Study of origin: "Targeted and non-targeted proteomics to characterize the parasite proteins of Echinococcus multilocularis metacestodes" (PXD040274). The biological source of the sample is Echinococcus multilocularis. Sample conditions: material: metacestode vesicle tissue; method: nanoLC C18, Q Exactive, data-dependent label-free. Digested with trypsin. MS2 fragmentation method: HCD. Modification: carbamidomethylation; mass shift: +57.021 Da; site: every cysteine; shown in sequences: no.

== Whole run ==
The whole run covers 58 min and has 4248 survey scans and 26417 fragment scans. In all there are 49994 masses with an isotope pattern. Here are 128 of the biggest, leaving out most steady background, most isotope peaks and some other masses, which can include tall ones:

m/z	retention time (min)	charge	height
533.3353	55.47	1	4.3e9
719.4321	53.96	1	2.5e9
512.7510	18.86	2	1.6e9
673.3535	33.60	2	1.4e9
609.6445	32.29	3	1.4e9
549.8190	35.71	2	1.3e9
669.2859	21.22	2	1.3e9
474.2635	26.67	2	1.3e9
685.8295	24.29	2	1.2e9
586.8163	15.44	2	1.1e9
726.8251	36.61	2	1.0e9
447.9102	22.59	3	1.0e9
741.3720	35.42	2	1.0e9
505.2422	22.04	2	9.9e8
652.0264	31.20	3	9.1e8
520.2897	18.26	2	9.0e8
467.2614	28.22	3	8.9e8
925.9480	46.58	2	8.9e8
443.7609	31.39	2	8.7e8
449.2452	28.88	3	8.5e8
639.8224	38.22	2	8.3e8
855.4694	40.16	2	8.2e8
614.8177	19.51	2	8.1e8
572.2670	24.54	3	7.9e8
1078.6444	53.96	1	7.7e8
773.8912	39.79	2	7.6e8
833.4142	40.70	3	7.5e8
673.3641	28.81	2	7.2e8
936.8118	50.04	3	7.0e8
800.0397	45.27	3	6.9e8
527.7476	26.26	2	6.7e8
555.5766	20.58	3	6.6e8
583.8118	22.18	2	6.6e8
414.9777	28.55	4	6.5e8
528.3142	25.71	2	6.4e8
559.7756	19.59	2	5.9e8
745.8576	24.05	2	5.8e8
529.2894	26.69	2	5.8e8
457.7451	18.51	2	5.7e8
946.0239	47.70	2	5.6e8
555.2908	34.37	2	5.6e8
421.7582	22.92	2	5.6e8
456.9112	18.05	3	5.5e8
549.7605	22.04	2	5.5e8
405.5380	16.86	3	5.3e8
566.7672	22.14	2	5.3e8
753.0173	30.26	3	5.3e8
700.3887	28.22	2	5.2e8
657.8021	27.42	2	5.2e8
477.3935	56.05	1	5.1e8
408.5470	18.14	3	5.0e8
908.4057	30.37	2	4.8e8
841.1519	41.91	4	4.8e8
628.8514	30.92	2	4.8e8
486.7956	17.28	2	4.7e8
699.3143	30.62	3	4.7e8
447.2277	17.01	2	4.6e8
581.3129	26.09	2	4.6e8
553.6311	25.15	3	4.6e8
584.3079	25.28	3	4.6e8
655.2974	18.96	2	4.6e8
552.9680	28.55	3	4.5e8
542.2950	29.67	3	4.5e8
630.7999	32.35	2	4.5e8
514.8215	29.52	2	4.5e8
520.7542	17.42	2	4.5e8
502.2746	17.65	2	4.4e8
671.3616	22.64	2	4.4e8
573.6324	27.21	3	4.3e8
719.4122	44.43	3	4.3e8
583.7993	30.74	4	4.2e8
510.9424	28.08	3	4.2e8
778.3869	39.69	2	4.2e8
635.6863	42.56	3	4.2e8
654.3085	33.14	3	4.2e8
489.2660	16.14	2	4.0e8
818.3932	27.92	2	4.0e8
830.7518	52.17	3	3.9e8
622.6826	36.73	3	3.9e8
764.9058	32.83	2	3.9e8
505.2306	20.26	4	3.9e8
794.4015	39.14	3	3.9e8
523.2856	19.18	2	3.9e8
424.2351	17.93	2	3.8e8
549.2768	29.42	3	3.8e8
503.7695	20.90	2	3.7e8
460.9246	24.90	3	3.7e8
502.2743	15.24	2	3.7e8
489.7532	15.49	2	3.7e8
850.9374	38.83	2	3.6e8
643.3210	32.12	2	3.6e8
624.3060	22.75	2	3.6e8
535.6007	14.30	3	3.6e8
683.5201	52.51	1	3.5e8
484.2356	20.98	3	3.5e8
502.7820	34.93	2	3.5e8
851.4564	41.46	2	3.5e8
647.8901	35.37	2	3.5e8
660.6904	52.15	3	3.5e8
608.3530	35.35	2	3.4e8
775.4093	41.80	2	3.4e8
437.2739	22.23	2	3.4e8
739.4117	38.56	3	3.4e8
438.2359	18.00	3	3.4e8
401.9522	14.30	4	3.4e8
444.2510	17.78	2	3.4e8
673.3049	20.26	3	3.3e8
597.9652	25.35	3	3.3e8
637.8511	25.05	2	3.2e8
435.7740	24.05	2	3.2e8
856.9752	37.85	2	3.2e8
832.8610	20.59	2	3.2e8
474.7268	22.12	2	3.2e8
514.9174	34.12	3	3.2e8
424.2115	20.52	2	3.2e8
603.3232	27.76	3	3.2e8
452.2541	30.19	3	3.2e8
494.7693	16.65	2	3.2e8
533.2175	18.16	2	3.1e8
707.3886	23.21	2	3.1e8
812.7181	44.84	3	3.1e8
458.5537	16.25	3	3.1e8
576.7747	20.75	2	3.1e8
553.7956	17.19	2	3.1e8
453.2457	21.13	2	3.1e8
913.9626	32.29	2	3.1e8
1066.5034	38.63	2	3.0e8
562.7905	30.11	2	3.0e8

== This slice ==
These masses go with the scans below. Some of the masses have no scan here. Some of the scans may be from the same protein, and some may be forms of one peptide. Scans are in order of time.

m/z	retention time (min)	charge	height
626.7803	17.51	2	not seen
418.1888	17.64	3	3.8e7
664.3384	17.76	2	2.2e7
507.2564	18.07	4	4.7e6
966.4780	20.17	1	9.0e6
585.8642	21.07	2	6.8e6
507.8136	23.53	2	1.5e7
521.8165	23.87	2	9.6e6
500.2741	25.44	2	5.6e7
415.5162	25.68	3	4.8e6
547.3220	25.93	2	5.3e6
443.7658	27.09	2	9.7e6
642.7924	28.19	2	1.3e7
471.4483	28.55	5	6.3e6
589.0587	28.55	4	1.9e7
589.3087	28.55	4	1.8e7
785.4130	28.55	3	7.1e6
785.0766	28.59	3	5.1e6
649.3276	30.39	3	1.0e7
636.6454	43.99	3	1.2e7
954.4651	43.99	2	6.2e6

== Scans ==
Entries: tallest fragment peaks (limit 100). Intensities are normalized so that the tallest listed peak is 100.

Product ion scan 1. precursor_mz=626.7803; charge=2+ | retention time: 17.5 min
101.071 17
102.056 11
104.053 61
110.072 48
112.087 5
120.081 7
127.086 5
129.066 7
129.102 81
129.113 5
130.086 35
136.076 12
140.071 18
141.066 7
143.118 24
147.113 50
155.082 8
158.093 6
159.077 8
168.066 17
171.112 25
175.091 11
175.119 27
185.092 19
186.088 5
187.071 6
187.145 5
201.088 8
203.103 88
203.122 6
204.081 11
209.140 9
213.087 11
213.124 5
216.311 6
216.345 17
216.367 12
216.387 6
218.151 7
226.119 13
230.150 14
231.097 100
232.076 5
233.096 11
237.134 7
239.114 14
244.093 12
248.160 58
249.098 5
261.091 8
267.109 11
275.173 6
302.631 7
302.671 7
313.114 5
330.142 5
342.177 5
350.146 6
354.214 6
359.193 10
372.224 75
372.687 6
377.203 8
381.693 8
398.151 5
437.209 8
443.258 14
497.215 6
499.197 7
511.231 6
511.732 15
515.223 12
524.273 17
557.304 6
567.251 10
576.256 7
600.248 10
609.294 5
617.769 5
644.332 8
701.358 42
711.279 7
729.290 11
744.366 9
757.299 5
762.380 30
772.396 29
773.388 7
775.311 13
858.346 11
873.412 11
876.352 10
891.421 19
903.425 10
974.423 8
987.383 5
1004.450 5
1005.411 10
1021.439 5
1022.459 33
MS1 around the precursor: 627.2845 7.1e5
Call: TEMEHTFETK 99%
From: Lamin dm0 (EmuJ_000973500, A0A068YB74)
Peak annotations: b2 at 231.097; a2 at 203.103; y1-18 at 129.102; Imm-M at 104.053; y2 at 248.160; y1 at 147.113; Imm-H at 110.072; y1-17 at 130.086; y8 at 1022.459; y6 at 762.380; y7 at 891.421; y4 at 524.273; y8^2 at 511.732; int(HT) at 239.114; y2-18 at 230.150; int(EHTF) at 515.223; b7-18 at 858.346; y7-18 at 873.412; b6 at 729.290; Imm-E at 102.056; b2-18 at 213.087; int(EM-28) at 233.096; int(EH) at 267.109; b7 at 876.352; y9-18^2 at 567.251; y3-18 at 359.193; y6-18 at 744.366; y6^2 at 381.693; int(EM) at 261.091; y7-18^2 at 437.209; y3 at 377.203; Imm-F at 120.081; int(MEHT) at 499.197; y9^2 at 576.256; b6-18 at 711.279; y6-18^2 at 372.687; int(MEH) at 398.151; int(EH-18) at 249.098; b8-18 at 987.383; y8-18 at 1004.450; p-18^2 at 617.769

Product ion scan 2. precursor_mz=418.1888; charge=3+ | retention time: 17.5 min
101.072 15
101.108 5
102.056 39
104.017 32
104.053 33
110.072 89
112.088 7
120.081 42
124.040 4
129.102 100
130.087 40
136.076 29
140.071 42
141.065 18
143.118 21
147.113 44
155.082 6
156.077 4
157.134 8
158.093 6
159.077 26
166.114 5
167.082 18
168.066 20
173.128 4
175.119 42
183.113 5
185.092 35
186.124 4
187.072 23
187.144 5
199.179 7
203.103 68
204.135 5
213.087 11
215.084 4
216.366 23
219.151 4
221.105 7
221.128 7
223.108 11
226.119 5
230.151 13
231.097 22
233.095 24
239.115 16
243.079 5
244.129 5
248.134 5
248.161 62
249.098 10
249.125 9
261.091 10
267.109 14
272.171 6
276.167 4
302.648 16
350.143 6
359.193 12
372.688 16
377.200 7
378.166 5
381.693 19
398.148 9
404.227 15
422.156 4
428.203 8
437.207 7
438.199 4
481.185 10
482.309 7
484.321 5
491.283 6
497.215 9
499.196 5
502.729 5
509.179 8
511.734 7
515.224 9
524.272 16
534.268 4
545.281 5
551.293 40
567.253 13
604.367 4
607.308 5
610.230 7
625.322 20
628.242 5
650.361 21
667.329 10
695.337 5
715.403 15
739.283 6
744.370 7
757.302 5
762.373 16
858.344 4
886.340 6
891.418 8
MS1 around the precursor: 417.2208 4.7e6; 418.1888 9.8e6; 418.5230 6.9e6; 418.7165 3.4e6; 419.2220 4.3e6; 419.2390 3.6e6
Same neutral mass as scan 1, at another charge and at about the same time. The peaks in common include scan 1's y1, y2, y3, y4, y6, y6^2, y7 and y8^2.
Call: TEMEHTFETK 99%
From: Lamin dm0 (EmuJ_000973500, A0A068YB74)
Peak annotations: y1-18 at 129.102; Imm-H at 110.072; a2 at 203.103; y2 at 248.161; y1 at 147.113; Imm-F at 120.081; y1-17 at 130.087; Imm-E at 102.056; Imm-M at 104.053; b2 at 231.097; y5 at 625.322; y6^2 at 381.693; y4 at 524.272; y6 at 762.373; y6-18^2 at 372.688; y9-18^2 at 567.253; y2-18 at 230.151; y3-18 at 359.193; b2-18 at 213.087; int(MEH) at 398.148; int(EHTF) at 515.224; y7 at 891.418; b5-18 at 610.230; y8^2 at 511.734; y7-18^2 at 437.207; y6-18 at 744.370; y3 at 377.200; int(MEHT) at 499.196; b5 at 628.242; int(TFE) at 378.166; y8-18^2 at 502.729; y5-18 at 607.308; Imm-K at 101.108; b7-18 at 858.344

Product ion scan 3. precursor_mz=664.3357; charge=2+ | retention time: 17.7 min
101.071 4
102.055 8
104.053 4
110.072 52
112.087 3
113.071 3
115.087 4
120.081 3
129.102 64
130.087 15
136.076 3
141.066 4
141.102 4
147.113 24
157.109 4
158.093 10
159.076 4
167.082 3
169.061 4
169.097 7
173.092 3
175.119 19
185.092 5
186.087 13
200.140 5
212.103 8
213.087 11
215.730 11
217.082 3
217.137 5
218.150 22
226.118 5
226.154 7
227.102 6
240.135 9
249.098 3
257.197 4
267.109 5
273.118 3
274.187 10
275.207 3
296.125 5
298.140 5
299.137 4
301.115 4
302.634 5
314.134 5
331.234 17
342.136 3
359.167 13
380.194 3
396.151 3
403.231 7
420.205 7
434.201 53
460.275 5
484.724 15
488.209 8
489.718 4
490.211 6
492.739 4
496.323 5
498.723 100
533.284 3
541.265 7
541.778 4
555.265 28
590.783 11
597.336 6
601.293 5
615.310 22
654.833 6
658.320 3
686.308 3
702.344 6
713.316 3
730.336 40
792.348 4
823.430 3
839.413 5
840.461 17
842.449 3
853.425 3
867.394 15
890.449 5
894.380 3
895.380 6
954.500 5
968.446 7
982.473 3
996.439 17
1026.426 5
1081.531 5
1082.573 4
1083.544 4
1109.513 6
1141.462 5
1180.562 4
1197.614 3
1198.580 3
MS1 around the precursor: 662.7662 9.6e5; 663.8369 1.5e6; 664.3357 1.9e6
Call: RSDELEHELAK via the M+1 peak 99%
From: Lamin dm0 (EmuJ_000973500, A0A068YB74)
Peak annotations: b8^2 at 498.723; y1-18 at 129.102; b7^2 at 434.201; Imm-H at 110.072; b6 at 730.336; b9^2 at 555.265; y1 at 147.113; y2 at 218.150; y3 at 331.234; b8 at 996.439; b7 at 867.394; y1-17 at 130.087; b3 at 359.167; b10^2 at 590.783; Imm-E at 102.055; b4 at 488.209; a8 at 968.446; b8-17^2 at 490.211; b9 at 1109.513; a6 at 702.344; p-18^2 at 654.833; y5 at 597.336; b5 at 601.293; y4 at 460.275; y2-18 at 200.140; int(EH) at 267.109; a9 at 1081.531; b10 at 1180.562; b8-18^2 at 489.718; b6-17 at 713.316; Imm-R-17 at 112.087; int(LEH) at 380.194; int(EHE) at 396.151; int(EH-18) at 249.098

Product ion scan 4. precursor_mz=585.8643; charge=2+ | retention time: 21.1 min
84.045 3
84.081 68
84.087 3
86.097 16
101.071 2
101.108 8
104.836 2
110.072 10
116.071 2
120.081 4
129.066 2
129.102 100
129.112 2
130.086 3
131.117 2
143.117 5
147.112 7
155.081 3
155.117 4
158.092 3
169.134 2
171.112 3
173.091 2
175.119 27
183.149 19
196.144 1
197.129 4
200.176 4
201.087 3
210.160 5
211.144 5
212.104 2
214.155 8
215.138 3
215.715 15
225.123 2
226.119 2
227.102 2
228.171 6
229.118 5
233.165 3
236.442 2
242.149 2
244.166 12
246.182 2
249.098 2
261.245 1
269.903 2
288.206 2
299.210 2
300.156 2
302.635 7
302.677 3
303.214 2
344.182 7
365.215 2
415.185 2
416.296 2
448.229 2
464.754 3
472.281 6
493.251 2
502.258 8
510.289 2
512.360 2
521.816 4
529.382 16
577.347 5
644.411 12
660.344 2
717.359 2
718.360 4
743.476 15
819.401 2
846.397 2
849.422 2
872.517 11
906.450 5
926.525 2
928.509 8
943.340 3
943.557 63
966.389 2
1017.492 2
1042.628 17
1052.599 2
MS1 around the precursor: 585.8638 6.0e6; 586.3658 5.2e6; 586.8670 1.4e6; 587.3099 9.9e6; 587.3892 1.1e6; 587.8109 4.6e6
Call: KVAEVDLLKR 99%
From: Lamin dm0 (EmuJ_000973500, A0A068YB74)
Peak annotations: Imm-K-17 at 84.081; y8 at 943.557; y1 at 175.119; y9 at 1042.628; Imm-L/I at 86.097; y4 at 529.382; y6 at 743.476; y5 at 644.411; y7 at 872.517; a1 at 101.108; y8^2 at 472.281; b2 at 228.171; b2-17 at 211.144; p-17^2 at 577.347; b2-18 at 210.160; y9^2 at 521.816; a2 at 200.176; y1-17 at 158.092; Imm-E-18 at 84.045; y8-17 at 926.525; b3 at 299.210; y2 at 303.214; y3 at 416.296; b5-17 at 510.289; Imm-R at 129.112; int(AEVD) at 415.185; y4-17 at 512.360; int(VAE) at 300.156

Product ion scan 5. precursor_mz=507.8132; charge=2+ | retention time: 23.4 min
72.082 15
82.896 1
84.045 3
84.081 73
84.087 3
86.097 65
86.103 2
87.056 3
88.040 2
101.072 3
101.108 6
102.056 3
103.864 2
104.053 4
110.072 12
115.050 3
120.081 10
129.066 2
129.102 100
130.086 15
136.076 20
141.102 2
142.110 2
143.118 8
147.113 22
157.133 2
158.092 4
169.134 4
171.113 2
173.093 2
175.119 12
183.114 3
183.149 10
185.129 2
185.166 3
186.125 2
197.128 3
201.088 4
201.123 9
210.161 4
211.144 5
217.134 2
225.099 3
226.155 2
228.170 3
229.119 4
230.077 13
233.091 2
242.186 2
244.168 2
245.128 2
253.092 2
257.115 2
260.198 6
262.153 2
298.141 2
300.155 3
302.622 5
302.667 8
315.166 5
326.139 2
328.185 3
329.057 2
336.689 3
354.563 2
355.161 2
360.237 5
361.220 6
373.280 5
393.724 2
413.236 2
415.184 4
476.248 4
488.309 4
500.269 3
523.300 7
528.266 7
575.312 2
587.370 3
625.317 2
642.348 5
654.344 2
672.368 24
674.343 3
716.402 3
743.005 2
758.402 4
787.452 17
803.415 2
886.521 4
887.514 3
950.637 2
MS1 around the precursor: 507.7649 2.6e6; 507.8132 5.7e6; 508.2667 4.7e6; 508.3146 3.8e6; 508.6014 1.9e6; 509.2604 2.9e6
Relative to scan 4, the neutral mass is about 156.10 Da lighter. Shared peaks include that scan's b2. Shifted by that mass: scan 4's y2 to 147.113 (y1 here), y3 to 260.198 (y2 here), y4 to 373.280 (y3 here), y5 to 488.309 (y4 here), y6 to 587.370 (y5 here).
Call: KVAEVDLLK 99%
From: Lamin dm0 (EmuJ_000973500, A0A068YB74)
Peak annotations: y1-18 at 129.102; Imm-K-17 at 84.081; Imm-L/I at 86.097; y1 at 147.113; y7 at 787.452; Imm-V at 72.082; y1-17 at 130.086; y2 at 260.198; a1 at 101.108; y3 at 373.280; b2-17 at 211.144; b6 at 642.348; y8 at 886.521; int(AEVD) at 415.184; y4 at 488.309; b2-18 at 210.161; Imm-E-18 at 84.045; int(VAE) at 300.155; int(VDL) at 328.185; y5 at 587.370; Imm-E at 102.056; b2 at 228.170; y2-18 at 242.186; Imm-D at 88.040; b6-17 at 625.317

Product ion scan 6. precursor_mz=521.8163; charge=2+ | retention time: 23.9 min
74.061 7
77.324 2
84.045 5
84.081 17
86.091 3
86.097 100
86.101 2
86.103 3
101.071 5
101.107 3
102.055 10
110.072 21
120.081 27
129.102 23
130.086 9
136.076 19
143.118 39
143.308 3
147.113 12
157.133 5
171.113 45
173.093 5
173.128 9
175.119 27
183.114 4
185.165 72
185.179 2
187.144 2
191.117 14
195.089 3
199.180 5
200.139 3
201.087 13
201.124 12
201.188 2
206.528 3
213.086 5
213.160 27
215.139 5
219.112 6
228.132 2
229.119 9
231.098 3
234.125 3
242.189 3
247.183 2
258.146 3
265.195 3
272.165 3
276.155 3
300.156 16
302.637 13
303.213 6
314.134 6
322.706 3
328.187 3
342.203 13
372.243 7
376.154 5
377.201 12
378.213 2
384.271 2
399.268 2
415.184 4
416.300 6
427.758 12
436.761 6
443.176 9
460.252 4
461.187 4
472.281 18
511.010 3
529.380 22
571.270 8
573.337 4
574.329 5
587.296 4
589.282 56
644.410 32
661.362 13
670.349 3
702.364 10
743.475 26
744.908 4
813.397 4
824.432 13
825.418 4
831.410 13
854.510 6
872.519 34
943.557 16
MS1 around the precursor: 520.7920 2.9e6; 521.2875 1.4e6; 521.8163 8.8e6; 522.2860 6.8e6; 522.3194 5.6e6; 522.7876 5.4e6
Relative to scan 4, this peptide measures about 128.10 Da lighter. The peaks in common include that scan's y2, y3, y4, y5, y6, y7, y8 and y8^2. Shifted by that mass: that scan's b3 to 171.113 (b2 here).
Call: VAEVDLLKR 99%
From: Lamin dm0 (EmuJ_000973500, A0A068YB74)
Peak annotations: Imm-L/I at 86.097; b2 at 171.113; a2 at 143.118; y7 at 872.519; y5 at 644.410; y1 at 175.119; y6 at 743.475; y4 at 529.380; y8^2 at 472.281; Imm-K-17 at 84.081; b3 at 300.156; y8 at 943.557; int(AE) at 201.087; int(EV-28) at 201.124; y7-18^2 at 427.758; Imm-E at 102.055; int(EV) at 229.119; y6^2 at 372.243; y2 at 303.213; y3 at 416.300; y7-18 at 854.510; y7^2 at 436.761; int(AE-28) at 173.093; Imm-E-18 at 84.045; int(AEVD) at 415.184; y5^2 at 322.706; y4^2 at 265.195; int(VDL) at 328.187; Imm-K at 101.107; y3-17 at 399.268
Likely also present: LVEIPDTEK (2+), giving y1 at 147.113; b2 at 213.160; y2 at 276.155; b3 at 342.203; y3 at 377.201; y5 at 589.282; y6 at 702.364; y7 at 831.410

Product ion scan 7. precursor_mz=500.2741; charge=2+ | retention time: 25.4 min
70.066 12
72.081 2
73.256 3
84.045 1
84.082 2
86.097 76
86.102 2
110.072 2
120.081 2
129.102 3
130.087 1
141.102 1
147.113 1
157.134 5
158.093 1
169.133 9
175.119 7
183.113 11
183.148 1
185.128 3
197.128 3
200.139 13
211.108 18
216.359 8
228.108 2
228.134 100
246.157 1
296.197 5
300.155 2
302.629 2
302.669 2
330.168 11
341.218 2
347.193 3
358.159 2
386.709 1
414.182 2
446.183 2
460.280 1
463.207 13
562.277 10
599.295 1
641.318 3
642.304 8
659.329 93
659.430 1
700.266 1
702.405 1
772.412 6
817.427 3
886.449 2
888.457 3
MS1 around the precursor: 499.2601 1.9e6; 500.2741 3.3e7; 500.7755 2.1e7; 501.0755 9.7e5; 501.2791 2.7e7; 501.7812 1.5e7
Call: LNIPVGCAR 99%
From: Lamin dm0 (EmuJ_000973500, A0A068YB74)
Peak annotations: b2 at 228.134; y6 at 659.329; Imm-L/I at 86.097; b2-17 at 211.108; a2 at 200.139; y4 at 463.207; Imm-P at 70.066; y6^2 at 330.168; y5 at 562.277; int(PV-28) at 169.133; y6-17 at 642.304; y1 at 175.119; y7 at 772.412; int(PV) at 197.128; b3 at 341.218; Imm-V at 72.081; y4-17 at 446.183; int(PVGC) at 414.182; y8 at 886.449; y7^2 at 386.709; y2 at 246.157; y1-17 at 158.093

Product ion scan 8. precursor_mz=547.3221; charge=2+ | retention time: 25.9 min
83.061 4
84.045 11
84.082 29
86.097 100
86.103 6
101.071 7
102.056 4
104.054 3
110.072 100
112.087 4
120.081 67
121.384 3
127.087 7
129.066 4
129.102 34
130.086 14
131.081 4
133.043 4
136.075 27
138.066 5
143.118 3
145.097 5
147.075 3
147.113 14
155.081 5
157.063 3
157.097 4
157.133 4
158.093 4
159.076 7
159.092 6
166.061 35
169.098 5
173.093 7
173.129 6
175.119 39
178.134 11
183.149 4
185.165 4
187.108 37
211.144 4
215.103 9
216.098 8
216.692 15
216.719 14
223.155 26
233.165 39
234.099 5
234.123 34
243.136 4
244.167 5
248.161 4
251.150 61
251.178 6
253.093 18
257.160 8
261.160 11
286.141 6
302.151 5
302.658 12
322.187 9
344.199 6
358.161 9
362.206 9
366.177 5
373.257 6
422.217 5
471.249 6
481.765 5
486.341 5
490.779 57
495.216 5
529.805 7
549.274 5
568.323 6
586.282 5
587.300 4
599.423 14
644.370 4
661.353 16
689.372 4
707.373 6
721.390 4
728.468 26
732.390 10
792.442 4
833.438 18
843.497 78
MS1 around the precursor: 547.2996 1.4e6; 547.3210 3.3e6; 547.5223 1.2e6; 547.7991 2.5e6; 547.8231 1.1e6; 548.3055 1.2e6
Call: LHDELLVVR 99%
From: Lamin dm0 (EmuJ_000973500, A0A068YB74)
Peak annotations: Imm-L/I at 86.097; Imm-H at 110.072; y7 at 843.497; b2 at 251.150; y8^2 at 490.779; y1 at 175.119; a2 at 223.155; y6 at 728.468; int(HD) at 253.093; y5 at 599.423; Imm-E-18 at 84.045; int(DEL) at 358.161; y2-17 at 257.160; int(DELL) at 471.249; y3 at 373.257; b4 at 495.216; y4 at 486.341; b3 at 366.177; Imm-R-17 at 112.087; y1-17 at 158.093; int(EL) at 243.136; b6 at 721.390; Imm-E at 102.056

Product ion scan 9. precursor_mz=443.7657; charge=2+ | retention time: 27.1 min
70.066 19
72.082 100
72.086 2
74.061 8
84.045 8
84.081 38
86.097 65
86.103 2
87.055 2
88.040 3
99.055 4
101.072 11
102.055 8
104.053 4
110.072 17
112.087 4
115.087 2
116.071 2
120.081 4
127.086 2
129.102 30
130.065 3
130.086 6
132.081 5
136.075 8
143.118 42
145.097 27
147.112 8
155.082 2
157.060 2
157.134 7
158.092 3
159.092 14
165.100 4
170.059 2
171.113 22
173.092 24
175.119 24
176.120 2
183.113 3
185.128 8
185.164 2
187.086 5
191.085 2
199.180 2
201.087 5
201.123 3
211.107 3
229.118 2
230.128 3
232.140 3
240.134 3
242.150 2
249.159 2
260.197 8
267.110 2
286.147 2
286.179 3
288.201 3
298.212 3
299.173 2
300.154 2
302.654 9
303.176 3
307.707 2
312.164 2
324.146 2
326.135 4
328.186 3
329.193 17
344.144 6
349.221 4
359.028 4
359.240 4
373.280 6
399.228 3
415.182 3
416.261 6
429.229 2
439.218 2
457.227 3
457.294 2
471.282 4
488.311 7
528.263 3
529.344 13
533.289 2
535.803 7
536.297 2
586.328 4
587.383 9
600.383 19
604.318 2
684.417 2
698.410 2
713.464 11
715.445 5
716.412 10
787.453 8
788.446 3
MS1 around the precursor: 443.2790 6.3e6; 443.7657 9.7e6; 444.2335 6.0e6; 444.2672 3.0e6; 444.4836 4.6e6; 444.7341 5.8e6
Compared with scan 5, the neutral mass is about 128.10 Da lighter. Shared peaks include scan 5's y1, y2, y3, y4, y5 and y7.
Call: VAEVDLLK 99%
From: Lamin dm0 (EmuJ_000973500, A0A068YB74)
Peak annotations: Imm-V at 72.082; Imm-L/I at 86.097; a2 at 143.118; Imm-K-17 at 84.081; y1-18 at 129.102; b2 at 171.113; y6 at 716.412; y5 at 587.383; y1 at 147.112; y7 at 787.453; Imm-E at 102.055; Imm-E-18 at 84.045; y2 at 260.197; y4 at 488.311; y1-17 at 130.086; int(EVD) at 344.144; y3 at 373.280; int(EVD-18) at 326.135; y4-17 at 471.282; int(AEVD) at 415.182; int(EVDL) at 457.227; int(VDL) at 328.186; Imm-D at 88.040; b4 at 399.228; y6-18 at 698.410; b3 at 300.154

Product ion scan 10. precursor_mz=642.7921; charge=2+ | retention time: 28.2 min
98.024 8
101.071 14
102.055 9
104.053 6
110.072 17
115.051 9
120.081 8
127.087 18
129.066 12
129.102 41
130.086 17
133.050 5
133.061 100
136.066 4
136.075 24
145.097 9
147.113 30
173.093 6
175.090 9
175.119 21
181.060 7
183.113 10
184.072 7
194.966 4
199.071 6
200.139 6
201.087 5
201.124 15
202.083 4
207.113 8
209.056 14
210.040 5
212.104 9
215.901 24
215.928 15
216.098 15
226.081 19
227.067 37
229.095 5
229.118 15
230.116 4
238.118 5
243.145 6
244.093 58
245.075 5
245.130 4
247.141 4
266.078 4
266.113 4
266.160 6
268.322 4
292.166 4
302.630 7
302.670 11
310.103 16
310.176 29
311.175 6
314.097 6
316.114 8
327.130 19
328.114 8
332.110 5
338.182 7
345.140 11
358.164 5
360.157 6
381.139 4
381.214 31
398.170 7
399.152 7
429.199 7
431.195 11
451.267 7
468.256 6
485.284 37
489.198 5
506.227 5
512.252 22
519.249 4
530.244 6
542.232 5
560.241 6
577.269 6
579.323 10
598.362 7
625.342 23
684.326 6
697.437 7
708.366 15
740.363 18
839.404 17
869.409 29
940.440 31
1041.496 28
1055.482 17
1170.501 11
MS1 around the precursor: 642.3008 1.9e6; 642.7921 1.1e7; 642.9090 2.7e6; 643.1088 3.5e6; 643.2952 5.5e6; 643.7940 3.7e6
Call: DQTAEDLMAYK 99%
From: Lamin dm0 (EmuJ_000973500, A0A068YB74)
Peak annotations: b2 at 244.093; y1-18 at 129.102; b2-17 at 227.067; y3 at 381.214; y8 at 940.440; y1 at 147.113; y2 at 310.176; y7 at 869.409; y9 at 1041.496; Imm-Y at 136.075; y5 at 625.342; y4 at 512.252; b3-18 at 327.130; b2-18 at 226.081; y6 at 740.363; y1-17 at 130.086; a2 at 216.098; Imm-Q at 101.071; int(DLMA) at 431.195; b3 at 345.140; Imm-E at 102.055; int(AED) at 316.114; b3-17 at 328.114; b4-18 at 398.170; int(AEDL) at 429.199; b4-17 at 399.152; Imm-M at 104.053; int(DLM) at 360.157; int(EDLM) at 489.198; y2-18 at 292.166

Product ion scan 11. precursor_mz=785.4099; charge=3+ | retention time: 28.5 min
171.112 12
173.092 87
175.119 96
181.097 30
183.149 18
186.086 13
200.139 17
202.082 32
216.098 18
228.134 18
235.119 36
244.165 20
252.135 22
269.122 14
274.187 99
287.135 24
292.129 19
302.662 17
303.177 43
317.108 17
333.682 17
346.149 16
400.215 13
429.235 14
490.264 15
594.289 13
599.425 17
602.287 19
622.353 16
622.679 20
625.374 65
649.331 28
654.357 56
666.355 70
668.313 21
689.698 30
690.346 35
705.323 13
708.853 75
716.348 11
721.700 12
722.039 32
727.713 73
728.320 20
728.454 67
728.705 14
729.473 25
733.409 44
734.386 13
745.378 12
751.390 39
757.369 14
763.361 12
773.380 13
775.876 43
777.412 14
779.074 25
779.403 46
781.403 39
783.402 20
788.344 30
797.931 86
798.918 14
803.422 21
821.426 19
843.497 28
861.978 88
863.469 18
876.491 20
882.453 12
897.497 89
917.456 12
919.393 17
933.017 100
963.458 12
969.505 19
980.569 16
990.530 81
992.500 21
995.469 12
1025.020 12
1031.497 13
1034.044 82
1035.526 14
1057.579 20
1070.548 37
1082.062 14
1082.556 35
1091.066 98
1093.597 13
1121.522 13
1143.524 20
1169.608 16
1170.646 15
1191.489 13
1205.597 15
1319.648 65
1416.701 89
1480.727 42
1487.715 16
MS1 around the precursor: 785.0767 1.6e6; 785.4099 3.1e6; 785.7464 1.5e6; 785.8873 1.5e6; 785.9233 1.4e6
Call: TANSDAAKETDRLHDELLVVR via the M+1 peak 99%
From: Lamin dm0 (EmuJ_000973500, A0A068YB74)
Peak annotations: y16^2 at 933.017; y2 at 274.187; y19^2 at 1091.066; y1 at 175.119; y15^2 at 897.497; y14^2 at 861.978; b2 at 173.092; y13^2 at 797.931; y18^2 at 1034.044; y17^2 at 990.530; y19^3 at 727.713; y10^2 at 625.374; p-17^3 at 779.403; y12^2 at 733.409; y20^3 at 751.390; y19-17^2 at 1082.556; int(NS) at 202.082; y18^3 at 689.698; y7 at 843.497; p-18^3 at 779.074; b3 at 287.135; y5 at 599.425; int(AK) at 200.139; int(NSD) at 317.108; y19-18^2 at 1082.062; b3-18 at 269.122; int(AN) at 186.086

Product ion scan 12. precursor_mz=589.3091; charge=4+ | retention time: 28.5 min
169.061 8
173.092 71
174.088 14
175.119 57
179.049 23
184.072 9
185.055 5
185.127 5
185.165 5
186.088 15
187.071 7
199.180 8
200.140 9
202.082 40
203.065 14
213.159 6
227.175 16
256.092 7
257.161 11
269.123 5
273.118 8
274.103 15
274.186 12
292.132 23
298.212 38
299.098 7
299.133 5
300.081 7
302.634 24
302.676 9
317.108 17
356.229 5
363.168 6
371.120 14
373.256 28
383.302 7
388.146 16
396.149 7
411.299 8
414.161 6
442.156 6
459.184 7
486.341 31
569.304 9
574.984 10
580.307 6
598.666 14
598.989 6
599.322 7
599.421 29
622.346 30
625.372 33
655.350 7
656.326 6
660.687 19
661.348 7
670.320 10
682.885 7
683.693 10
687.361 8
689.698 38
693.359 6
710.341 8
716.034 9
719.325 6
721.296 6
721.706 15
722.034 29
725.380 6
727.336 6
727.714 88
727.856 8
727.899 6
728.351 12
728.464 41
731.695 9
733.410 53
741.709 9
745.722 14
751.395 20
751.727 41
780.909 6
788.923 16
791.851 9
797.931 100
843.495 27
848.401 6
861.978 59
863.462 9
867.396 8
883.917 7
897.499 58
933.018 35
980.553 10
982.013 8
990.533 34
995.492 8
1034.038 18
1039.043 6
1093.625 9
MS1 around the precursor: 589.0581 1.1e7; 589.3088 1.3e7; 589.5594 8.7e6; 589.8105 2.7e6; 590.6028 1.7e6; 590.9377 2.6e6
Call: TANSDAAKETDRLHDELLVVR via the M+1 peak 99%
From: Lamin dm0 (EmuJ_000973500, A0A068YB74)
Peak annotations: y13^2 at 797.931; y19^3 at 727.714; b2 at 173.092; y14^2 at 861.978; y15^2 at 897.499; y1 at 175.119; y12^2 at 733.410; y20^3 isotope at 751.727; y6 at 728.464; int(NS) at 202.082; y18^3 at 689.698; y16^2 at 933.018; y17^2 at 990.533; y10^2 at 625.372; y4 at 486.341; y16^3 at 622.346; y5 at 599.421; y3 at 373.256; y7 at 843.495; y20^3 at 751.395; y17^3 at 660.687; y18^2 at 1034.038; int(NSD) at 317.108; int(LL) at 227.175; int(ANSD) at 388.146; y13-18^2 at 788.923; int(AN) at 186.088; int(SDA) at 274.103; int(NS-28) at 174.088; y15^3 at 598.666; int(SD) at 203.065; y2 at 274.186; y2-17 at 257.161; y14^3 at 574.984; y8 at 980.553; int(AK) at 200.140; y9 at 1093.625; int(NS-18) at 184.072; y17-17^2 at 982.013; int(LL-28) at 199.180; int(ANS) at 273.118; y11^2 at 682.885; int(DA) at 187.071; int(SDA-18) at 256.092; int(NSD-18) at 299.098; int(LV) at 213.159; int(LV-28) at 185.165; int(SD-18) at 185.055; y3-17 at 356.229; b3-18 at 269.123

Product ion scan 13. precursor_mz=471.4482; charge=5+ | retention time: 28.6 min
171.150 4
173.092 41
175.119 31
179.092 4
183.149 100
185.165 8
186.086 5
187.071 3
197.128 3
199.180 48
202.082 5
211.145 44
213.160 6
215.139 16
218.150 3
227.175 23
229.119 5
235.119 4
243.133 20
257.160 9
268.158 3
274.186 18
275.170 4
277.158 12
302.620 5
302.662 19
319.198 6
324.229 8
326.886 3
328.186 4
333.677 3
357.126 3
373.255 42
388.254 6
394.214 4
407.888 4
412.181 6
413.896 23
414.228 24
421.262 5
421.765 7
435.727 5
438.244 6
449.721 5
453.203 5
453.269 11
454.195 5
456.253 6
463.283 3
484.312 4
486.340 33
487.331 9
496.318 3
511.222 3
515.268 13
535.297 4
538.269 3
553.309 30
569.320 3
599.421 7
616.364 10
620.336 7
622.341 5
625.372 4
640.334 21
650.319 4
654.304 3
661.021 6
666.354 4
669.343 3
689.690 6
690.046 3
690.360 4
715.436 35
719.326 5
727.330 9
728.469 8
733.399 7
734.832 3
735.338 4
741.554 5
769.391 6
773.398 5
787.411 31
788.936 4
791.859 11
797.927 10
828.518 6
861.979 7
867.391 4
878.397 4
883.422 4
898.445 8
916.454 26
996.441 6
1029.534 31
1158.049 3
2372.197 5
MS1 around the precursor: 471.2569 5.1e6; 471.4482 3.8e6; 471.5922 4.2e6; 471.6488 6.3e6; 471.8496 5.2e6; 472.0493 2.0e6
Against scan 8, the neutral mass is about 1259.57 Da heavier. Shared peaks include that scan's y1, y3, y4, y5 and y6.
Call: TANSDAAKETDRLHDELLVVR 99%
From: Lamin dm0 (EmuJ_000973500, A0A068YB74)
Peak annotations: y3 at 373.255; b2 at 173.092; y4 at 486.340; y1 at 175.119; y2 at 274.186; y13^2 at 797.927; y10-18^2 at 616.364; y2-17 at 257.160; y6 at 728.469; y5 at 599.421; y12^2 at 733.399; y14^2 at 861.979; y18^3 at 689.690; y16^3 at 622.341; y10^2 at 625.372; y13-18^2 at 788.936
Likely also present: TAPILEFSPHTAK (3+), giving y2 at 218.150; y3 at 319.198; y4 at 456.253; y5 at 553.309; y7 at 787.411; y8 at 916.454; y9 at 1029.534

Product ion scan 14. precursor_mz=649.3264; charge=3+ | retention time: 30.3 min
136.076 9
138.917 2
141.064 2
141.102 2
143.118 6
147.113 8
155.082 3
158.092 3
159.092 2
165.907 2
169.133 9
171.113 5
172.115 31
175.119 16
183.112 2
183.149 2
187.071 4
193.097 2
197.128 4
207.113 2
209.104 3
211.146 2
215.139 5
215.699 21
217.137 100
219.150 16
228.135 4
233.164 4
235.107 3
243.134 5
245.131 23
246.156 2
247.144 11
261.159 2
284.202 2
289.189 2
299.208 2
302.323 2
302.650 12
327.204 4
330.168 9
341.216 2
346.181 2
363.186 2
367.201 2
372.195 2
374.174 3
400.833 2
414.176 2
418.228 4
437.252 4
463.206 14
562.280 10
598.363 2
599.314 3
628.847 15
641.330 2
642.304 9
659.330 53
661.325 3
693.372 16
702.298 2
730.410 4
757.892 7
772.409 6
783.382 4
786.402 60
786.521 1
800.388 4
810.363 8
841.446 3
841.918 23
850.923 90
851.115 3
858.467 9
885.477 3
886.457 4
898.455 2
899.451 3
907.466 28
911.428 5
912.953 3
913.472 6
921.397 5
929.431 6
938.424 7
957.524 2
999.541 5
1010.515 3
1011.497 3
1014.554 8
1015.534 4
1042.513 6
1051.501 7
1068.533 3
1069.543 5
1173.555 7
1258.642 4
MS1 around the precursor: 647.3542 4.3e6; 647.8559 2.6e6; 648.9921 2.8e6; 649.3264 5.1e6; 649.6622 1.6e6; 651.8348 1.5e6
Call: MLEGEETRLNIPVGCAR via the M+1 peak 99%
From: Lamin dm0 (EmuJ_000973500, A0A068YB74)
Peak annotations: a2 at 217.137; y15^2 at 850.923; y14^2 at 786.402; y6 at 659.330; y16^2 at 907.466; y15-18^2 at 841.918; b2 at 245.131; y1 at 175.119; y12^2 at 693.372; y11^2 at 628.847; y4 at 463.206; y5 at 562.280; y6-17 at 642.304; y6^2 at 330.168; int(PV-28) at 169.133; y13^2 at 757.892; b10 at 1173.555; y7 at 772.409; y9 at 999.541; int(LE) at 243.134; int(LE-28) at 215.139; int(EG) at 187.071; y8 at 886.457; int(PV) at 197.128; int(LN) at 228.135; b3 at 374.174; y1-17 at 158.092; y16-18^2 at 898.455; y2 at 246.156; int(IP-28) at 183.149; int(IP) at 211.146; a3 at 346.181; int(LNI) at 341.216

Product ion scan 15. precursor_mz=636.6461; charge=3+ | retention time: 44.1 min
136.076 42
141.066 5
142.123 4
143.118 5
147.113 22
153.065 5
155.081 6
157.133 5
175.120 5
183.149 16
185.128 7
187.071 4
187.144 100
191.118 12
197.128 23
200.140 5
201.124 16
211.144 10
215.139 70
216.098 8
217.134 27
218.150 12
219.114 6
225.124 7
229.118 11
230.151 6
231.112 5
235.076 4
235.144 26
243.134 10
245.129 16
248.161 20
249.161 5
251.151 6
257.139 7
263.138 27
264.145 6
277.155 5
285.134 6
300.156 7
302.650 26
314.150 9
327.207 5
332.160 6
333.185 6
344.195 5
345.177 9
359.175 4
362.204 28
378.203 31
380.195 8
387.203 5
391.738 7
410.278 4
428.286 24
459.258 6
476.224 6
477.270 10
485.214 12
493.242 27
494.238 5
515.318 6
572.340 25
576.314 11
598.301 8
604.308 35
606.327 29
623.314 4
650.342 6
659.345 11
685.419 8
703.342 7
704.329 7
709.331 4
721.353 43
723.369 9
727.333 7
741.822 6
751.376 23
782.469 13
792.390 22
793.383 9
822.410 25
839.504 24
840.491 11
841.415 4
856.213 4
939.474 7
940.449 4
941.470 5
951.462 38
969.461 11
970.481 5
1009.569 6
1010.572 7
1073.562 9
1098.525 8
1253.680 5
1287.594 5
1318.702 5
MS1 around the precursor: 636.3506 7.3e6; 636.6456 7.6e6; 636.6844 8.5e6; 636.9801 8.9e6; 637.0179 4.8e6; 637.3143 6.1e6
Call: ELEIHFAEFADLMNTK 99%
From: Lamin dm0 (EmuJ_000973500, A0A068YB74)
Peak annotations: a2 at 215.139; y6 at 721.353; b8-18 at 951.462; b5-18 at 604.308; y5 at 606.327; y3 at 362.204; y4 at 493.242; b7-18 at 822.410; b6-18 at 751.376; y1 at 147.113; y7 at 792.390; y2 at 248.161; int(HFAE) at 485.214; b8 at 969.461; b2 at 243.134; y3-17 at 345.177; int(EIH) at 380.195; b9-18 at 1098.525; y6-18 at 703.342; b2-18 at 225.124; int(ADL) at 300.156; y6-17 at 704.329; y2-18 at 230.151; a8 at 941.470; y3-18 at 344.195; int(LMN) at 359.175
Likely also present: TLYVIPFSM(ox)GPIGSPLAK (3+), giving y2 at 218.150; b3 at 378.203; y4 at 428.286; b4 at 477.270; y5 at 515.318; y6 at 572.340; y7 at 685.419; y11 at 1073.562

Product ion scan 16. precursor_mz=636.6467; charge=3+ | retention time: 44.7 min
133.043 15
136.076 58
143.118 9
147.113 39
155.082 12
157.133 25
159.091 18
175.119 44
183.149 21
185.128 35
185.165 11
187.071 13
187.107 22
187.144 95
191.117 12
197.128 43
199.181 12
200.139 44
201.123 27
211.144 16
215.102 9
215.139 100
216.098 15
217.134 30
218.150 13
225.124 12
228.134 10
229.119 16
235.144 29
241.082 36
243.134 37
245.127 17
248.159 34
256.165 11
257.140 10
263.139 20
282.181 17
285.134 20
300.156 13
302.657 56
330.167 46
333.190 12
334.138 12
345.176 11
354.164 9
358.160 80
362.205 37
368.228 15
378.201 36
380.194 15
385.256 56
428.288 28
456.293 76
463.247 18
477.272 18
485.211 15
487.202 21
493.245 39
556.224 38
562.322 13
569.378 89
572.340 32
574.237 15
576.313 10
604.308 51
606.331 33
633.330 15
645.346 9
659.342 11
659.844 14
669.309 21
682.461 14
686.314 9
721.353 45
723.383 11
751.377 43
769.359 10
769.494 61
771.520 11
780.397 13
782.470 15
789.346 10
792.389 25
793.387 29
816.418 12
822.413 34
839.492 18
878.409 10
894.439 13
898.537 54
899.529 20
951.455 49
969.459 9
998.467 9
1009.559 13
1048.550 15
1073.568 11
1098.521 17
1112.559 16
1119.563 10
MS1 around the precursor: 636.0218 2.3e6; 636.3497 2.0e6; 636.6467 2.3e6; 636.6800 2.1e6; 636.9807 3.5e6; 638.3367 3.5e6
The same precursor as scan 15. The peaks in common include scan 15's b8, y1, y2, y3, y4, y5, y6 and y7.
Call: ELEIHFAEFADLMNTK 99%
From: Lamin dm0 (EmuJ_000973500, A0A068YB74)
Peak annotations: a2 at 215.139; b5-18^2 at 302.657; b5-18 at 604.308; b8-18 at 951.455; y6 at 721.353; b6-18 at 751.377; y4 at 493.245; y1 at 147.113; b2 at 243.134; y3 at 362.205; b7-18 at 822.413; y2 at 248.159; y5 at 606.331; y7 at 792.389; b9-18 at 1098.521; int(EIH) at 380.194; int(HFAE) at 485.211; int(ADL) at 300.156; b2-18 at 225.124; int(FAD) at 334.138; y3-17 at 345.176; b3-18 at 354.164; b8 at 969.459
Likely also present: TLYVIPFSM(ox)GPIGSPLAK (3+), giving y2 at 218.150; b3 at 378.201; y4 at 428.288; b4 at 477.272; y6 at 572.340; y11 at 1073.568

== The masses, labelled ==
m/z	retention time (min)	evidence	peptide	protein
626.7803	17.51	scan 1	TEMEHTFETK	Lamin dm0 (A0A068YB74)
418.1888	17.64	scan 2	TEMEHTFETK	Lamin dm0 (A0A068YB74)
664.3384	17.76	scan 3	RSDELEHELAK via the M+1 peak	Lamin dm0 (A0A068YB74)
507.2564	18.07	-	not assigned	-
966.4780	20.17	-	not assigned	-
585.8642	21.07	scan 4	KVAEVDLLKR	Lamin dm0 (A0A068YB74)
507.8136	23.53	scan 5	KVAEVDLLK	Lamin dm0 (A0A068YB74)
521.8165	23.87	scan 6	VAEVDLLKR	Lamin dm0 (A0A068YB74)
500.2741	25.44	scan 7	LNIPVGCAR	Lamin dm0 (A0A068YB74)
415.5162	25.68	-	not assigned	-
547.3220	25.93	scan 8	LHDELLVVR	Lamin dm0 (A0A068YB74)
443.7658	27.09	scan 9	VAEVDLLK	Lamin dm0 (A0A068YB74)
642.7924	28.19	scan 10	DQTAEDLMAYK	Lamin dm0 (A0A068YB74)
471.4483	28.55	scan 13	TANSDAAKETDRLHDELLVVR	Lamin dm0 (A0A068YB74)
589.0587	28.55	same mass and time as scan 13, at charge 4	TANSDAAKETDRLHDELLVVR	Lamin dm0 (A0A068YB74)
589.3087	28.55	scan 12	TANSDAAKETDRLHDELLVVR via the M+1 peak	Lamin dm0 (A0A068YB74)
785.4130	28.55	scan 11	TANSDAAKETDRLHDELLVVR via the M+1 peak	Lamin dm0 (A0A068YB74)
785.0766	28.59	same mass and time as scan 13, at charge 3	TANSDAAKETDRLHDELLVVR	Lamin dm0 (A0A068YB74)
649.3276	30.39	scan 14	MLEGEETRLNIPVGCAR via the M+1 peak	Lamin dm0 (A0A068YB74)
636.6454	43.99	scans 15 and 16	ELEIHFAEFADLMNTK	Lamin dm0 (A0A068YB74)
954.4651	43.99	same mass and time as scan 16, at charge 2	ELEIHFAEFADLMNTK	Lamin dm0 (A0A068YB74)

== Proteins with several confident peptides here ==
- Scans 1, 2, 3, 4, 5, 6, 7, 8, 9, 10, 11, 12, 13, 14, 15 and 16: 12 peptides of Lamin dm0 (EmuJ_000973500, A0A068YB74). These scans cover residues 270-290, 296-316, 318-338, 371-386 and 399-415 of its 601 residues.